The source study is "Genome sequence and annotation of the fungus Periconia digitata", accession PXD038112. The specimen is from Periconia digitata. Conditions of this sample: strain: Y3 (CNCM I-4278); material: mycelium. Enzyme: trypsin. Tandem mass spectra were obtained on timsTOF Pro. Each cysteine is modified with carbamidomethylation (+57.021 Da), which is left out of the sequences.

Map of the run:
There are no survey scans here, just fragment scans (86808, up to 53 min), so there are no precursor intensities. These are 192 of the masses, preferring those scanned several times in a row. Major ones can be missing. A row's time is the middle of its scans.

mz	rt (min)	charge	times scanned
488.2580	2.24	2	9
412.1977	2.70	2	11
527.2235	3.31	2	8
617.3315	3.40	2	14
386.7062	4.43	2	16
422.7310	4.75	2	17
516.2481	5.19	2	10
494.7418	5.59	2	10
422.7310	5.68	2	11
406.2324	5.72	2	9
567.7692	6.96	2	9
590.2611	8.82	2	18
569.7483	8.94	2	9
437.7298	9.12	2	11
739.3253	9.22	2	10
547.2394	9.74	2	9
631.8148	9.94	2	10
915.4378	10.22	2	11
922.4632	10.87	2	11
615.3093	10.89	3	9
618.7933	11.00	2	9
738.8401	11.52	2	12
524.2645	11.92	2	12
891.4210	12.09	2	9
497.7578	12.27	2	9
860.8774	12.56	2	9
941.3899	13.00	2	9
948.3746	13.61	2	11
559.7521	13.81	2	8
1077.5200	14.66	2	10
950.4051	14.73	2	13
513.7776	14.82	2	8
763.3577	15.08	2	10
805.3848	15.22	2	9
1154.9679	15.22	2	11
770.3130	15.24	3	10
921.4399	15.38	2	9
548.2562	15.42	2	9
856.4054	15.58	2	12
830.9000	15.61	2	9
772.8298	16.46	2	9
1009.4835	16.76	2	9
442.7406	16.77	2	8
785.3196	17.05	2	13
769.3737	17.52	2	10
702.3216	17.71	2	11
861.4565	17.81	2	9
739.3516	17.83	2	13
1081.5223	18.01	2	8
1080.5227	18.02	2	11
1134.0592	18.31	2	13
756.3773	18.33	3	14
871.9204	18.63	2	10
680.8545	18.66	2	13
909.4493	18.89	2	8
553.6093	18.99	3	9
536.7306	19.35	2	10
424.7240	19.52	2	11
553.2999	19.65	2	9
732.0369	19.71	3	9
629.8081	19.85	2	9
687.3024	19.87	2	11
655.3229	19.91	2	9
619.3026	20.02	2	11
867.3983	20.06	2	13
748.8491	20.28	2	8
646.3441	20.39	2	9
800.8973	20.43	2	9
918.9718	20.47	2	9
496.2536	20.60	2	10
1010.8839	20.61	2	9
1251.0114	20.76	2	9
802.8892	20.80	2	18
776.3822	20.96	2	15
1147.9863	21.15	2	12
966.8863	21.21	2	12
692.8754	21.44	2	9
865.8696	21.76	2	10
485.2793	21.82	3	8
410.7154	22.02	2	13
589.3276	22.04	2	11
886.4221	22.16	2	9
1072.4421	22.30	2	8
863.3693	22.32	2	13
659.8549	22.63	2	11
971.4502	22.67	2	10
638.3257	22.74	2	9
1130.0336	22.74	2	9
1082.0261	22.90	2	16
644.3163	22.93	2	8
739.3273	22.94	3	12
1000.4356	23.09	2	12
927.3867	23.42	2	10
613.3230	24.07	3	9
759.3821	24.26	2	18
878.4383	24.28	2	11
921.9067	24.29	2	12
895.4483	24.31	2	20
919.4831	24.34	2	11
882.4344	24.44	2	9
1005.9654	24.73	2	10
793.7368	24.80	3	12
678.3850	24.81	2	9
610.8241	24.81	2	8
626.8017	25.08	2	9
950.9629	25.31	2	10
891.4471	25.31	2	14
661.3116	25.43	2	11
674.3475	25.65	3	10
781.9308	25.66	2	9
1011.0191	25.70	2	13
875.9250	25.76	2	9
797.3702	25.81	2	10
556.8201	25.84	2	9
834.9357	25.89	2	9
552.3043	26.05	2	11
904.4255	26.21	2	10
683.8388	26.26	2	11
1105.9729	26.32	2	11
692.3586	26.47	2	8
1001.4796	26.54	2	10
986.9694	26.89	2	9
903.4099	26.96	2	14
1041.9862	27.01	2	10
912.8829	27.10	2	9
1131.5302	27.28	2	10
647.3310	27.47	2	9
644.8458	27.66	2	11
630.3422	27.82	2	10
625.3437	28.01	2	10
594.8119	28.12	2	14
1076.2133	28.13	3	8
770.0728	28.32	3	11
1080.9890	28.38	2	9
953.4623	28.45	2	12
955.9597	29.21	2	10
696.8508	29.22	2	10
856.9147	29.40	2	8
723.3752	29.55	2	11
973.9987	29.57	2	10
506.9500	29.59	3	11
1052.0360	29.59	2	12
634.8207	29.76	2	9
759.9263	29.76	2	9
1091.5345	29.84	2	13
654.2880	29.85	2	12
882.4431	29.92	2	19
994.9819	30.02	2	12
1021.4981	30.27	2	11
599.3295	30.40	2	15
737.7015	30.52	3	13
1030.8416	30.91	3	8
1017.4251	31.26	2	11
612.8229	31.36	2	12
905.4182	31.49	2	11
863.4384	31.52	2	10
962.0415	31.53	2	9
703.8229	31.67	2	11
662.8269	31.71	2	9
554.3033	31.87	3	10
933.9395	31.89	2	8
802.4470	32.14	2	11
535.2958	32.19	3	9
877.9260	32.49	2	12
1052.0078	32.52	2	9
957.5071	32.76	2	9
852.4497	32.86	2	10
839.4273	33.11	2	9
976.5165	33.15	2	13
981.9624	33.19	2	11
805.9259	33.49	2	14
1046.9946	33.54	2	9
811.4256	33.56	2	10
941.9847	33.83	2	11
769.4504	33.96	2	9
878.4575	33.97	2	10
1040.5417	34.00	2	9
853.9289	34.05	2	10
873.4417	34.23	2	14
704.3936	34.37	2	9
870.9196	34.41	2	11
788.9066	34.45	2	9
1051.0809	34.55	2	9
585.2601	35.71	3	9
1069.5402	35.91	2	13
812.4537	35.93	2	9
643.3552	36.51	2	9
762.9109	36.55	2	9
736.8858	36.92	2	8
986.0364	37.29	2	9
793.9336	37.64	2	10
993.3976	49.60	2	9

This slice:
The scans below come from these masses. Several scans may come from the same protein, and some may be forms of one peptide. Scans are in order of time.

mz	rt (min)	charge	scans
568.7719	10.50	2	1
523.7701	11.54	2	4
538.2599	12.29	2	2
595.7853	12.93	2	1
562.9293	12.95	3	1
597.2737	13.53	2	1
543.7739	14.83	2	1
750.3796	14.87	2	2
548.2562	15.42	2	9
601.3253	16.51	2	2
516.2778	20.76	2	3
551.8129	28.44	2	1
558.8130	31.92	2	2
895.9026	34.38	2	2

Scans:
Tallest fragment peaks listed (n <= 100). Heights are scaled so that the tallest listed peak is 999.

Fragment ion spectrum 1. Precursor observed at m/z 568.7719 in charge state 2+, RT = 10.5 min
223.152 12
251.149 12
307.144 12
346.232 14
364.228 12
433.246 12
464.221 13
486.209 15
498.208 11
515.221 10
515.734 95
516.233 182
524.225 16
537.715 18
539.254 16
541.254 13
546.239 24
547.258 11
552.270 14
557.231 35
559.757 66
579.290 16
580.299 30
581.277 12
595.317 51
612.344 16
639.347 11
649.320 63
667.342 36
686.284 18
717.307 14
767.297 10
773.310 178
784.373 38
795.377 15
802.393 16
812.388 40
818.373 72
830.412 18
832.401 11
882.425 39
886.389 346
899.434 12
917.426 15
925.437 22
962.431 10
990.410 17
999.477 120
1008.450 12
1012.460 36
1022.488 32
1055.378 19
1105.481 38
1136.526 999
Peptide call: HLISESYCK - high, 99%
Source protein: Eukaryotic translation initiation factor 3 subunit E (INT6, A0A9W4UKV9)
Peak identities: 223.15 [a2]; 251.15 [b2]; 307.14 [y2]; 364.23 [b3]; 557.23 [y4]; 580.30 [b5]; 639.35 [a6]; 649.32 [b6-H2O]; 667.34 [b6]; 686.28 [y5]; 773.31 [y6]; 812.39 [b7-H2O]; 830.41 [b7]; 886.39 [y7]; 999.48 [y8]

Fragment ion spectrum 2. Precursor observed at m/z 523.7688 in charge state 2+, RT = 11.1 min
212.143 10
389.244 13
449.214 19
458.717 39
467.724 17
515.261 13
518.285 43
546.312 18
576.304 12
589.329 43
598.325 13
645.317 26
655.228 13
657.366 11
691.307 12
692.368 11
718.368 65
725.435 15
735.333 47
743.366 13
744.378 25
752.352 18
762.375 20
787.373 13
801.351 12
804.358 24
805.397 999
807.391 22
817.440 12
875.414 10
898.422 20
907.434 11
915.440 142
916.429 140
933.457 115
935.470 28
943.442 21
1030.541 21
Peptide call: IQSEAETLR - high, 99%
Source protein: Uncharacterized protein (PDIGIT_LOCUS12664, A0A9W4UPK0)
Peak identities: 389.24 [y3]; 458.72 [y8-NH3 2+]; 515.26 [precursor-NH3 2+]; 518.29 [y4]; 589.33 [y5]; 718.37 [y6]; 787.37 [y7-H2O]; 805.40 [y7]; 915.44 [y8-H2O]; 916.43 [y8-NH3]; 933.46 [y8]

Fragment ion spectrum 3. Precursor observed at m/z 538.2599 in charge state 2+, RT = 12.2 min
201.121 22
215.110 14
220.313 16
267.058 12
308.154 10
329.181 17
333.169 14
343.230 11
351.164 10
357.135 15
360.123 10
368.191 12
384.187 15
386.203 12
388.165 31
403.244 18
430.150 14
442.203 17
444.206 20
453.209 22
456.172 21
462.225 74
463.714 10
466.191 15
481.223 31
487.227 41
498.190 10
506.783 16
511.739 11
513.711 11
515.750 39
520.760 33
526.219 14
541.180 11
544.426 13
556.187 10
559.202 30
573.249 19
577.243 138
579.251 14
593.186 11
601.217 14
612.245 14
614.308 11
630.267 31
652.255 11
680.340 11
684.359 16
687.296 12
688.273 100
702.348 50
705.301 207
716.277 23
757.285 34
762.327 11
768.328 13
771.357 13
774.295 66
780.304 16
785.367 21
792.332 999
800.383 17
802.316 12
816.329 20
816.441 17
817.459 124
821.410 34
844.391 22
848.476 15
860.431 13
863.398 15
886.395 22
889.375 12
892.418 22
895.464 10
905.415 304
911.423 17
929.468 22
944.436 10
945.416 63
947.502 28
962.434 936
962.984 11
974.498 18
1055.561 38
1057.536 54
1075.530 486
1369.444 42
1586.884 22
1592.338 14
Peptide call: LGLSQDEGEK - high, 99%
Source protein: Eukaryotic translation initiation factor 3 subunit E (INT6, A0A9W4UKV9)
Peak identities: 201.12 [int LS]; 329.18 [int LSQ]; 333.17 [y3]; 386.20 [int GLSQ]; 444.21 [y4-H2O]; 453.21 [y8 2+]; 577.24 [y5]; 614.31 [b6]; 687.30 [y6-H2O]; 688.27 [y6-NH3]; 705.30 [y6]; 792.33 [y7]; 800.38 [b8]; 905.42 [y8]; 944.44 [y9-H2O]; 945.42 [y9-NH3]; 962.43 [y9]

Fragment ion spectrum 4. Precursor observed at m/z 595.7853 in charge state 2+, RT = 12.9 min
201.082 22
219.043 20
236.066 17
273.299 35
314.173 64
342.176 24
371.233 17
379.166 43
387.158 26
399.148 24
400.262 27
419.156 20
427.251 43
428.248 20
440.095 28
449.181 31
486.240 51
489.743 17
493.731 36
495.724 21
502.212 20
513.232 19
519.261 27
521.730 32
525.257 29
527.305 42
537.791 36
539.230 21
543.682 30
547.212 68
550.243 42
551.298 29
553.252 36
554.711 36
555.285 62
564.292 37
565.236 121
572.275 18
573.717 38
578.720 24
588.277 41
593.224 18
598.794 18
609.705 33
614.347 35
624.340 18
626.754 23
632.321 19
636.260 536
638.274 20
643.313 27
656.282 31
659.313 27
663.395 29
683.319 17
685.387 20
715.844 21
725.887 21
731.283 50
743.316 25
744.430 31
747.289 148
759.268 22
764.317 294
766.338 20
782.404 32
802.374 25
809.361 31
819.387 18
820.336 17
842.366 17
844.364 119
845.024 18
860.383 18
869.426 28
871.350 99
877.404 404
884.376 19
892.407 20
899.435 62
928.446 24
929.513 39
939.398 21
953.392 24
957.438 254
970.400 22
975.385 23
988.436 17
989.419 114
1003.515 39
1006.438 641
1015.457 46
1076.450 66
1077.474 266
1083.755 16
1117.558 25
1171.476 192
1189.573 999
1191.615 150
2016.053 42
Peptide call: IAELQAECEK - high, 99%
Source protein: Uncharacterized protein (PDIGIT_LOCUS12664, A0A9W4UPK0)
Peak identities: 314.17 [b3]; 419.16 [y3-NH3]; 427.25 [b4]; 547.21 [y4-H2O]; 565.24 [y4]; 636.26 [y5]; 747.29 [y6-NH3]; 764.32 [y6]; 860.38 [y7-NH3]; 877.40 [y7]; 988.44 [y8-H2O]; 989.42 [y8-NH3]; 1006.44 [y8]; 1077.47 [y9]

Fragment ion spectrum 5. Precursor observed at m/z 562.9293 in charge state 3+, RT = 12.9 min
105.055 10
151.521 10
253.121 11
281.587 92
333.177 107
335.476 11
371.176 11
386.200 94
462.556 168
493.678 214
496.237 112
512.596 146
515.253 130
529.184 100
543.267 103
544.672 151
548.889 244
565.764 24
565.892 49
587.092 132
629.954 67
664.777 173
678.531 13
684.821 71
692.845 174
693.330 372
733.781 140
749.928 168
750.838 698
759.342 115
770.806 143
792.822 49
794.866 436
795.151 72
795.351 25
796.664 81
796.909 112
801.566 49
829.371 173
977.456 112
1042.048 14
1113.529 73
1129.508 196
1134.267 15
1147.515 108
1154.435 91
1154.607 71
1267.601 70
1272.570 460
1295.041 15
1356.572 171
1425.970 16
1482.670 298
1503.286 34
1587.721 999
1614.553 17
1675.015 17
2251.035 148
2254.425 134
Peptide call: VSDLQDSLHQSQDSK - high, 98%
Source protein: Uncharacterized protein (PDIGIT_LOCUS12664, A0A9W4UPK0)
Peak identities: 462.56 [y12 3+]; 515.25 [y9 2+]; 543.27 [b5]; 684.82 [y12-NH3 2+]; 693.33 [y12 2+]; 750.84 [y13 2+]; 829.37 [y7]; 977.46 [b9-H2O]; 1272.57 [y11]; 1482.67 [y13-H2O]; 1587.72 [y14]

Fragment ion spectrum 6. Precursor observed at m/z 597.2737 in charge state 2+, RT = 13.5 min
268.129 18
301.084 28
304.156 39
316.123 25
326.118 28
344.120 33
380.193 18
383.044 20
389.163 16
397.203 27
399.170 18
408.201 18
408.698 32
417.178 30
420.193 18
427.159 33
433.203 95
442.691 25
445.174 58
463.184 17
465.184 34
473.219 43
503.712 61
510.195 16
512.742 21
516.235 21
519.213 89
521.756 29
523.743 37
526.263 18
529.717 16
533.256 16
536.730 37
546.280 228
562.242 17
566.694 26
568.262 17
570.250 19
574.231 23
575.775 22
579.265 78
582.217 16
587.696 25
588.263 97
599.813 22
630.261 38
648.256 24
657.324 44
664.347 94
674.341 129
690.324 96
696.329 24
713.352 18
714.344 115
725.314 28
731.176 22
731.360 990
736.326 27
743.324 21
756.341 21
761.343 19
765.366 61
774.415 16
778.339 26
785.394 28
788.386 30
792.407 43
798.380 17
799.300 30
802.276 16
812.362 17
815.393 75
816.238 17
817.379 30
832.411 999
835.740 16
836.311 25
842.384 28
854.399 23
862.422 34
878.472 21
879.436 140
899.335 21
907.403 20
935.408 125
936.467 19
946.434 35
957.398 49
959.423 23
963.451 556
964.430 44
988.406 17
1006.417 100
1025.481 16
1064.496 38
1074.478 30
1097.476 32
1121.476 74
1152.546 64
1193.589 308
Peptide call: ETMTGQLEER - high, 99%
Source protein: Uncharacterized protein (PDIGIT_LOCUS12664, A0A9W4UPK0)
Peak identities: 304.16 [y2]; 344.12 [b3-H2O]; 408.20 [y7-NH3 2+]; 433.20 [y3]; 445.17 [b4-H2O]; 463.18 [b4]; 473.22 [y8-H2O 2+]; 523.74 [y9-H2O 2+]; 546.28 [y4]; 588.26 [precursor-H2O 2+]; 630.26 [b6-H2O]; 648.26 [b6]; 657.32 [y5-NH3]; 674.34 [y5]; 713.35 [y6-H2O]; 714.34 [y6-NH3]; 731.36 [y6]; 743.32 [b7-H2O]; 761.34 [b7]; 815.39 [y7-NH3]; 832.41 [y7]; 946.43 [y8-NH3]; 963.45 [y8]; 1064.50 [y9]

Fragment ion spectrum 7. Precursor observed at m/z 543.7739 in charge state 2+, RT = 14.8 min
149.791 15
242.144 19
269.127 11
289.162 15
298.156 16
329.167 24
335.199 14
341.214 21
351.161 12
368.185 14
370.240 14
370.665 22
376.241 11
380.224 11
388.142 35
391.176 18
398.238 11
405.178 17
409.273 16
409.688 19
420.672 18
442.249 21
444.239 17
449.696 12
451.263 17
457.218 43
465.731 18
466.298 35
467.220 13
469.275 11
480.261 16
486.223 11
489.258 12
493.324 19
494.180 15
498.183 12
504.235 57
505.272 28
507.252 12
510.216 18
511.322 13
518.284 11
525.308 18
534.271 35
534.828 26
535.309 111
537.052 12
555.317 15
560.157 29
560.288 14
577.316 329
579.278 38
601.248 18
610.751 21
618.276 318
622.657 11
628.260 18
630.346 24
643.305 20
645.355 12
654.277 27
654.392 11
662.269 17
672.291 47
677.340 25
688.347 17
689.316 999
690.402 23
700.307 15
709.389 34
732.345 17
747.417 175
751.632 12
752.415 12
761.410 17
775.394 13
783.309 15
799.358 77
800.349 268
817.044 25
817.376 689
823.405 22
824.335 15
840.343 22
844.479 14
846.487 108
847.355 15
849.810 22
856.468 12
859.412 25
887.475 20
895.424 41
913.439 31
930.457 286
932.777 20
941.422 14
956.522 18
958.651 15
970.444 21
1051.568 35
Peptide call: GVLQANVDDR - high, 99%
Source protein: Uncharacterized protein (PDIGIT_LOCUS12664, A0A9W4UPK0)
Peak identities: 341.21 [int VLQ]; 370.24 [a4]; 380.22 [b4-H2O]; 388.14 [y3-NH3]; 398.24 [b4]; 405.18 [y3]; 451.26 [b5-H2O]; 457.22 [y8-NH3 2+]; 465.73 [y8 2+]; 469.28 [b5]; 486.22 [y4-H2O]; 504.24 [y4]; 601.25 [y5-NH3]; 618.28 [y5]; 672.29 [y6-NH3]; 689.32 [y6]; 799.36 [y7-H2O]; 800.35 [y7-NH3]; 817.38 [y7]; 895.42 [b9-NH3]; 913.44 [y8-NH3]; 930.46 [y8]

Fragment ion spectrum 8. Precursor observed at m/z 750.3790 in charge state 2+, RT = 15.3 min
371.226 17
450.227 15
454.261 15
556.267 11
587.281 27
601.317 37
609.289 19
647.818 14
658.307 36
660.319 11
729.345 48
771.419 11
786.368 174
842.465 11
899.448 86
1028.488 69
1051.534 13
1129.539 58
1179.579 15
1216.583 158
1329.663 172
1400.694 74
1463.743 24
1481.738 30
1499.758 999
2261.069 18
Peptide call: VALSTELGAAHESSK - high, 99%
Source protein: Uncharacterized protein (PDIGIT_LOCUS12664, A0A9W4UPK0)
Peak identities: 371.23 [b4]; 450.23 [y4]; 454.26 [b5-H2O]; 556.27 [y11-H2O 2+]; 587.28 [y5]; 601.32 [b6]; 658.31 [y6]; 729.35 [y7]; 771.42 [b8]; 786.37 [y8]; 842.47 [b9]; 899.45 [y9]; 1028.49 [y10]; 1129.54 [y11]; 1179.58 [b12]; 1216.58 [y12]; 1329.66 [y13]; 1400.69 [y14]; 1499.76 [precursor]

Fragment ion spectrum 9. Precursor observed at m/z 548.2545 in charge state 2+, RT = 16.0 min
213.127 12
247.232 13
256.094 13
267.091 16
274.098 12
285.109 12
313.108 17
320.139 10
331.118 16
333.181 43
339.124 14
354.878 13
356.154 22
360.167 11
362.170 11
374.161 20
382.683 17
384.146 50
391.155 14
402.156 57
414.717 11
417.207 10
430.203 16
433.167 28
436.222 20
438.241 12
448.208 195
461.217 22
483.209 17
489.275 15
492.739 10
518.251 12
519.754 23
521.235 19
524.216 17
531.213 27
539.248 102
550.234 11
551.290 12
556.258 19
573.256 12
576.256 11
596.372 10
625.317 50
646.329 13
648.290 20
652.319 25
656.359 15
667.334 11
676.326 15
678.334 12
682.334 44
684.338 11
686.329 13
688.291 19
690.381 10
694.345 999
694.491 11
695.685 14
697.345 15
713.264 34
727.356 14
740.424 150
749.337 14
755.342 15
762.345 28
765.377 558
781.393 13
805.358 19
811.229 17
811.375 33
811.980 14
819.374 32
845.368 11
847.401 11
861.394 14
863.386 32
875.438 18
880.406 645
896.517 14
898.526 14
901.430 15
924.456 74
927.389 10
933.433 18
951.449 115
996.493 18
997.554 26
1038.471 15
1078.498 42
Peptide call: GSADAFVDSAR - high, 99%
Source protein: Eukaryotic translation initiation factor 3 subunit E (INT6, A0A9W4UKV9)
Peak identities: 274.10 [int SAD]; 313.11 [b4-H2O]; 331.12 [b4]; 333.18 [y3]; 374.16 [a5]; 384.15 [b5-H2O]; 402.16 [b5]; 430.20 [y4-H2O]; 448.21 [y4]; 531.21 [b6-H2O]; 539.25 [precursor-H2O 2+]; 648.29 [b7]; 676.33 [y6-H2O]; 694.35 [y6]; 765.38 [y7]; 863.39 [y8-NH3]; 880.41 [y8]; 933.43 [y9-H2O]; 951.45 [y9]; 1038.47 [y10]

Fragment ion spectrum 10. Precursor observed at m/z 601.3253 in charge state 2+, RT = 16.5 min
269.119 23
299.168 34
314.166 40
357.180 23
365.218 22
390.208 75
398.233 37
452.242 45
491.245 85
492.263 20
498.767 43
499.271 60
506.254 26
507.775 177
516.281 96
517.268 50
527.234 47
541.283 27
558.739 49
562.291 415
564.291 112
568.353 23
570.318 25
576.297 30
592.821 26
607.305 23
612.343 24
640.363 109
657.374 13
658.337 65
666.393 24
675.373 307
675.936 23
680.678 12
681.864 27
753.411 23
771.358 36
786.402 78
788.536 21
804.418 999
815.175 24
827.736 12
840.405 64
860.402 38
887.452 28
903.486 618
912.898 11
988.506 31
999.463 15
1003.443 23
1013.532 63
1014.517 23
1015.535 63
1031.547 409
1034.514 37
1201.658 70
Peptide call: AVQVELATSQR - high, 99%
Source protein: Uncharacterized protein (PDIGIT_LOCUS12664, A0A9W4UPK0)
Peak identities: 299.17 [b3]; 390.21 [y3]; 398.23 [b4]; 452.24 [y8 2+]; 516.28 [y9 2+]; 562.29 [y5]; 592.82 [precursor-NH3 2+]; 640.36 [b6]; 657.37 [y6-H2O]; 658.34 [y6-NH3]; 675.37 [y6]; 786.40 [y7-H2O]; 804.42 [y7]; 903.49 [y8]; 1013.53 [y9-H2O]; 1014.52 [y9-NH3]; 1031.55 [y9]

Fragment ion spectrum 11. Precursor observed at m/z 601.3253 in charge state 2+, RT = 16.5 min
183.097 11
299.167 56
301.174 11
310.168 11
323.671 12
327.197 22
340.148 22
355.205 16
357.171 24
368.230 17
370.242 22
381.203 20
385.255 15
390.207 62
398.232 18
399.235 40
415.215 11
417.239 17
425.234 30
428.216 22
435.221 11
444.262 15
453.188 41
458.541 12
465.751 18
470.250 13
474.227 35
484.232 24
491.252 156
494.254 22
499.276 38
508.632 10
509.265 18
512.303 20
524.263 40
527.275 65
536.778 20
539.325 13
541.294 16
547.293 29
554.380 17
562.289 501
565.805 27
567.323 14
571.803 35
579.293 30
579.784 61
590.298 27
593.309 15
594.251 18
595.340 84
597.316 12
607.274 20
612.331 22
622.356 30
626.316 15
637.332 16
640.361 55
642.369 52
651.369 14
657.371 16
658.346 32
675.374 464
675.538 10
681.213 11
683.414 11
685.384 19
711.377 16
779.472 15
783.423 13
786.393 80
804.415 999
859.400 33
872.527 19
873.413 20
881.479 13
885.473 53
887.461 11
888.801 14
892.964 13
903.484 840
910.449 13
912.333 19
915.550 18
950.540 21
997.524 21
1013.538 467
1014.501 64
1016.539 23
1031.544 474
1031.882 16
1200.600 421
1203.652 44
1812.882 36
Same precursor as scan 10 and at about the same time. The peaks in common include that scan's b4, b6, y3, y5, y6, y7, y8 and y9.
Peptide call: AVQVELATSQR - high, 99%
Source protein: Uncharacterized protein (PDIGIT_LOCUS12664, A0A9W4UPK0)
Peak identities: 299.17 [b3]; 327.20 [int VQV]; 357.17 [int QVE]; 370.24 [a4]; 381.20 [b4-NH3]; 390.21 [y3]; 398.23 [b4]; 415.22 [int ELAT]; 474.23 [y4-NH3]; 491.25 [y4]; 509.27 [b5-H2O]; 527.28 [b5]; 562.29 [y5]; 565.81 [y10 2+]; 622.36 [b6-H2O]; 640.36 [b6]; 657.37 [y6-H2O]; 658.35 [y6-NH3]; 675.37 [y6]; 786.39 [y7-H2O]; 804.42 [y7]; 881.48 [b9-H2O]; 885.47 [y8-H2O]; 903.48 [y8]; 1013.54 [y9-H2O]; 1014.50 [y9-NH3]; 1031.54 [y9]

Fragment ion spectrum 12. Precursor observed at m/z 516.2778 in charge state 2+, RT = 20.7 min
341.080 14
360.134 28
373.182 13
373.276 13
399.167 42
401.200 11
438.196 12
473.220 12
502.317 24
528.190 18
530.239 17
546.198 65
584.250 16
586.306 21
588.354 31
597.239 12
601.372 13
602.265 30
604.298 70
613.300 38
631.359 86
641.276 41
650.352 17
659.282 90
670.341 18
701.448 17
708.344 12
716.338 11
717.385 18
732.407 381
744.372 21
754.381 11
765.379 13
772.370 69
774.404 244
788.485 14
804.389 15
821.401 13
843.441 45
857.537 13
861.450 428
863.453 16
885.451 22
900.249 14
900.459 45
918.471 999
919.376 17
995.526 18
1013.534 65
Peptide call: LGETEEILK - high, 99%
Source protein: Eukaryotic translation initiation factor 3 subunit E (INT6, A0A9W4UKV9)
Peak identities: 360.13 [int ETE]; 373.28 [y3]; 401.20 [b4]; 473.22 [int TEEI]; 502.32 [y4]; 530.24 [b5]; 631.36 [y5]; 641.28 [b6-H2O]; 659.28 [b6]; 732.41 [y6]; 744.37 [a7]; 772.37 [b7]; 843.44 [y7-H2O]; 861.45 [y7]; 885.45 [b8]; 900.46 [y8-H2O]; 918.47 [y8]

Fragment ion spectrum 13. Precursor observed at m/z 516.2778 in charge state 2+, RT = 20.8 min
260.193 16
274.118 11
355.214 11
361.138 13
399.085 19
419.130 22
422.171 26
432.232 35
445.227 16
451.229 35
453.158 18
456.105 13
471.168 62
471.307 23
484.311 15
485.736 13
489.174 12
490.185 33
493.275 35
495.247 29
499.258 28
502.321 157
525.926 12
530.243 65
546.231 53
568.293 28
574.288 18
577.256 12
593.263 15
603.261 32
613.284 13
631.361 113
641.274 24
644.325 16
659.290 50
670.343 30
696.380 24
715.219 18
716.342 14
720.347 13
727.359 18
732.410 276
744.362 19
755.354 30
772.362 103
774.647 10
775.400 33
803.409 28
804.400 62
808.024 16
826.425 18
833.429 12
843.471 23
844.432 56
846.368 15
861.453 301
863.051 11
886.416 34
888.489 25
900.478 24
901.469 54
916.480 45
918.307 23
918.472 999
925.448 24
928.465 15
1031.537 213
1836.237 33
Same precursor as scan 12 and at about the same time. Shared peaks include that scan's b5, b6, b7, y4, y5, y6, y7 and y8.
Peptide call: LGETEEILK - high, 99%
Source protein: Eukaryotic translation initiation factor 3 subunit E (INT6, A0A9W4UKV9)
Peak identities: 260.19 [y2]; 451.23 [y8-NH3 2+]; 484.31 [y4-H2O]; 502.32 [y4]; 530.24 [b5]; 631.36 [y5]; 641.27 [b6-H2O]; 659.29 [b6]; 732.41 [y6]; 772.36 [b7]; 844.43 [y7-NH3]; 861.45 [y7]; 918.47 [y8]

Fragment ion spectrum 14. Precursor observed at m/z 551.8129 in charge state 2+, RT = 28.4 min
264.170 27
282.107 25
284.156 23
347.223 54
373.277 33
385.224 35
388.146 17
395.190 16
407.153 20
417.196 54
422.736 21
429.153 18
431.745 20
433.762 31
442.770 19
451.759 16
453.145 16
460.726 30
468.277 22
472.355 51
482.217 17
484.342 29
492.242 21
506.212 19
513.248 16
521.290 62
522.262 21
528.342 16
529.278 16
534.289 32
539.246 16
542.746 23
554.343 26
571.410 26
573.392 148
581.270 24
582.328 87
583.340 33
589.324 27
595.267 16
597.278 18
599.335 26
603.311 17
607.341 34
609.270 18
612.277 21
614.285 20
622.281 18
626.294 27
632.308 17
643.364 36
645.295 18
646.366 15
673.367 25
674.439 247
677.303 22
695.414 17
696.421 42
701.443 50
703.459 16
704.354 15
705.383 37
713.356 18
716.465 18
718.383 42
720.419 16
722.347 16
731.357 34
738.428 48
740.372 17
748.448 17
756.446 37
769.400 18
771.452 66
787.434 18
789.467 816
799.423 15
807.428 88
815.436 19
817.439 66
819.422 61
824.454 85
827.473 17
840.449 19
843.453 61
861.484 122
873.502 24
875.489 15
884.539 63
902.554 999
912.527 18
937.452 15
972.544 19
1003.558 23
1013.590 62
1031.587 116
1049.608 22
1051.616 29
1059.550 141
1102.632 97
Peptide call: AELDTTVLIK - high, 99%
Source protein: Uncharacterized protein (PDIGIT_LOCUS12664, A0A9W4UPK0)
Peak identities: 373.28 [y3]; 417.20 [int DTTV]; 442.77 [y8-H2O 2+]; 472.36 [y4]; 573.39 [y5]; 674.44 [y6]; 771.45 [y7-H2O]; 789.47 [y7]; 843.45 [b8]; 884.54 [y8-H2O]; 902.55 [y8]; 1013.59 [y9-H2O]; 1031.59 [y9]; 1102.63 [precursor]

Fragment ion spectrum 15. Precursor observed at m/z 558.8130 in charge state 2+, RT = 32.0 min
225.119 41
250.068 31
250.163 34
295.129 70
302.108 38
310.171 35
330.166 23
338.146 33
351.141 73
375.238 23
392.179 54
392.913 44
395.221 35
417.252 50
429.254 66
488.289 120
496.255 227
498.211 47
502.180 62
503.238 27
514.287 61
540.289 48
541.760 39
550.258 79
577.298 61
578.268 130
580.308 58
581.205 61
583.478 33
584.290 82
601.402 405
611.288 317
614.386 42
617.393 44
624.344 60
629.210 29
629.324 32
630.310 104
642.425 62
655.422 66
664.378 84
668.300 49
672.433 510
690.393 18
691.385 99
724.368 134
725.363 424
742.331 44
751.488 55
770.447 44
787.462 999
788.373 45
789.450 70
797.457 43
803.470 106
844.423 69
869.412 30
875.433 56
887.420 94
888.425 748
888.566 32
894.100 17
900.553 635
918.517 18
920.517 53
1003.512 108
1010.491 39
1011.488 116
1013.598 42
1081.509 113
Peptide call: SELDALIISR - high, 99%
Source protein: Uncharacterized protein (PDIGIT_LOCUS12664, A0A9W4UPK0)
Peak identities: 330.17 [b3]; 375.24 [y3]; 498.21 [b5-H2O]; 601.40 [y5]; 629.32 [b6]; 655.42 [y6-NH3]; 672.43 [y6]; 770.45 [y7-NH3]; 787.46 [y7]; 900.55 [y8]

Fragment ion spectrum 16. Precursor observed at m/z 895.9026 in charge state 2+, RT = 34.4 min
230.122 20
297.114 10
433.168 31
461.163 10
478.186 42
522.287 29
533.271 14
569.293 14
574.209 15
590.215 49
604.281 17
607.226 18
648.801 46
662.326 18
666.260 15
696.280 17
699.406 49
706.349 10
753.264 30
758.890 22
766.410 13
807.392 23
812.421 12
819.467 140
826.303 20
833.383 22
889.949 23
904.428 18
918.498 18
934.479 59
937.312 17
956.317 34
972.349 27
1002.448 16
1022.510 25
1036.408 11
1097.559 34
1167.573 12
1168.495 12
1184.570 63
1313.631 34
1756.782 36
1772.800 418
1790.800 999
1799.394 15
Peptide call: QEGYEYSDPVTDFIK - fairly high, 90%
Source protein: Eukaryotic translation initiation factor 3 subunit E (INT6, A0A9W4UKV9)
Peak identities: 297.11 [b3-H2O]; 461.16 [b4-NH3]; 478.19 [b4]; 522.29 [y4]; 590.22 [b5-NH3]; 607.23 [b5]; 648.80 [y11-NH3 2+]; 753.26 [b6-NH3]; 819.47 [y7]; 934.48 [y8]; 972.35 [b8]; 1167.57 [y10-NH3]; 1168.50 [b10]; 1184.57 [y10]; 1313.63 [y11]; 1790.80 [precursor]

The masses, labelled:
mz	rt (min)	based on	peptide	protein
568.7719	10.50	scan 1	HLISESYCK	INT6
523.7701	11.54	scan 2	IQSEAETLR	Uncharacterized protein (A0A9W4UPK0)
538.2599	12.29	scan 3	LGLSQDEGEK	INT6
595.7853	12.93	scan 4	IAELQAECEK	Uncharacterized protein (A0A9W4UPK0)
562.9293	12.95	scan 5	VSDLQDSLHQSQDSK	Uncharacterized protein (A0A9W4UPK0)
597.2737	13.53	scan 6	ETMTGQLEER	Uncharacterized protein (A0A9W4UPK0)
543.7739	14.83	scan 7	GVLQANVDDR	Uncharacterized protein (A0A9W4UPK0)
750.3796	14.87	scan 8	VALSTELGAAHESSK	Uncharacterized protein (A0A9W4UPK0)
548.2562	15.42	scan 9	GSADAFVDSAR	INT6
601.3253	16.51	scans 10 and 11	AVQVELATSQR	Uncharacterized protein (A0A9W4UPK0)
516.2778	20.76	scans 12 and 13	LGETEEILK	INT6
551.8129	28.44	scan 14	AELDTTVLIK	Uncharacterized protein (A0A9W4UPK0)
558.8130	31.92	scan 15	SELDALIISR	Uncharacterized protein (A0A9W4UPK0)
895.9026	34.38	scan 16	QEGYEYSDPVTDFIK	INT6

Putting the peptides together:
- Scans 1, 3, 9, 12, 13 and 16: 5 peptides of Eukaryotic translation initiation factor 3 subunit E (INT6, A0A9W4UKV9). These scans cover residues 294-308, 323-331, 338-357 and 371-380 of its 435 residues.
- Scans 2, 4, 5, 6, 7, 8, 10, 11, 14 and 15: 9 peptides of Uncharacterized protein (PDIGIT_LOCUS12664, A0A9W4UPK0). These scans cover residues 284-293, 335-345, 383-392, 439-448, 527-536, 562-571, 607-621, 711-725 and 735-743 of its 1773 residues.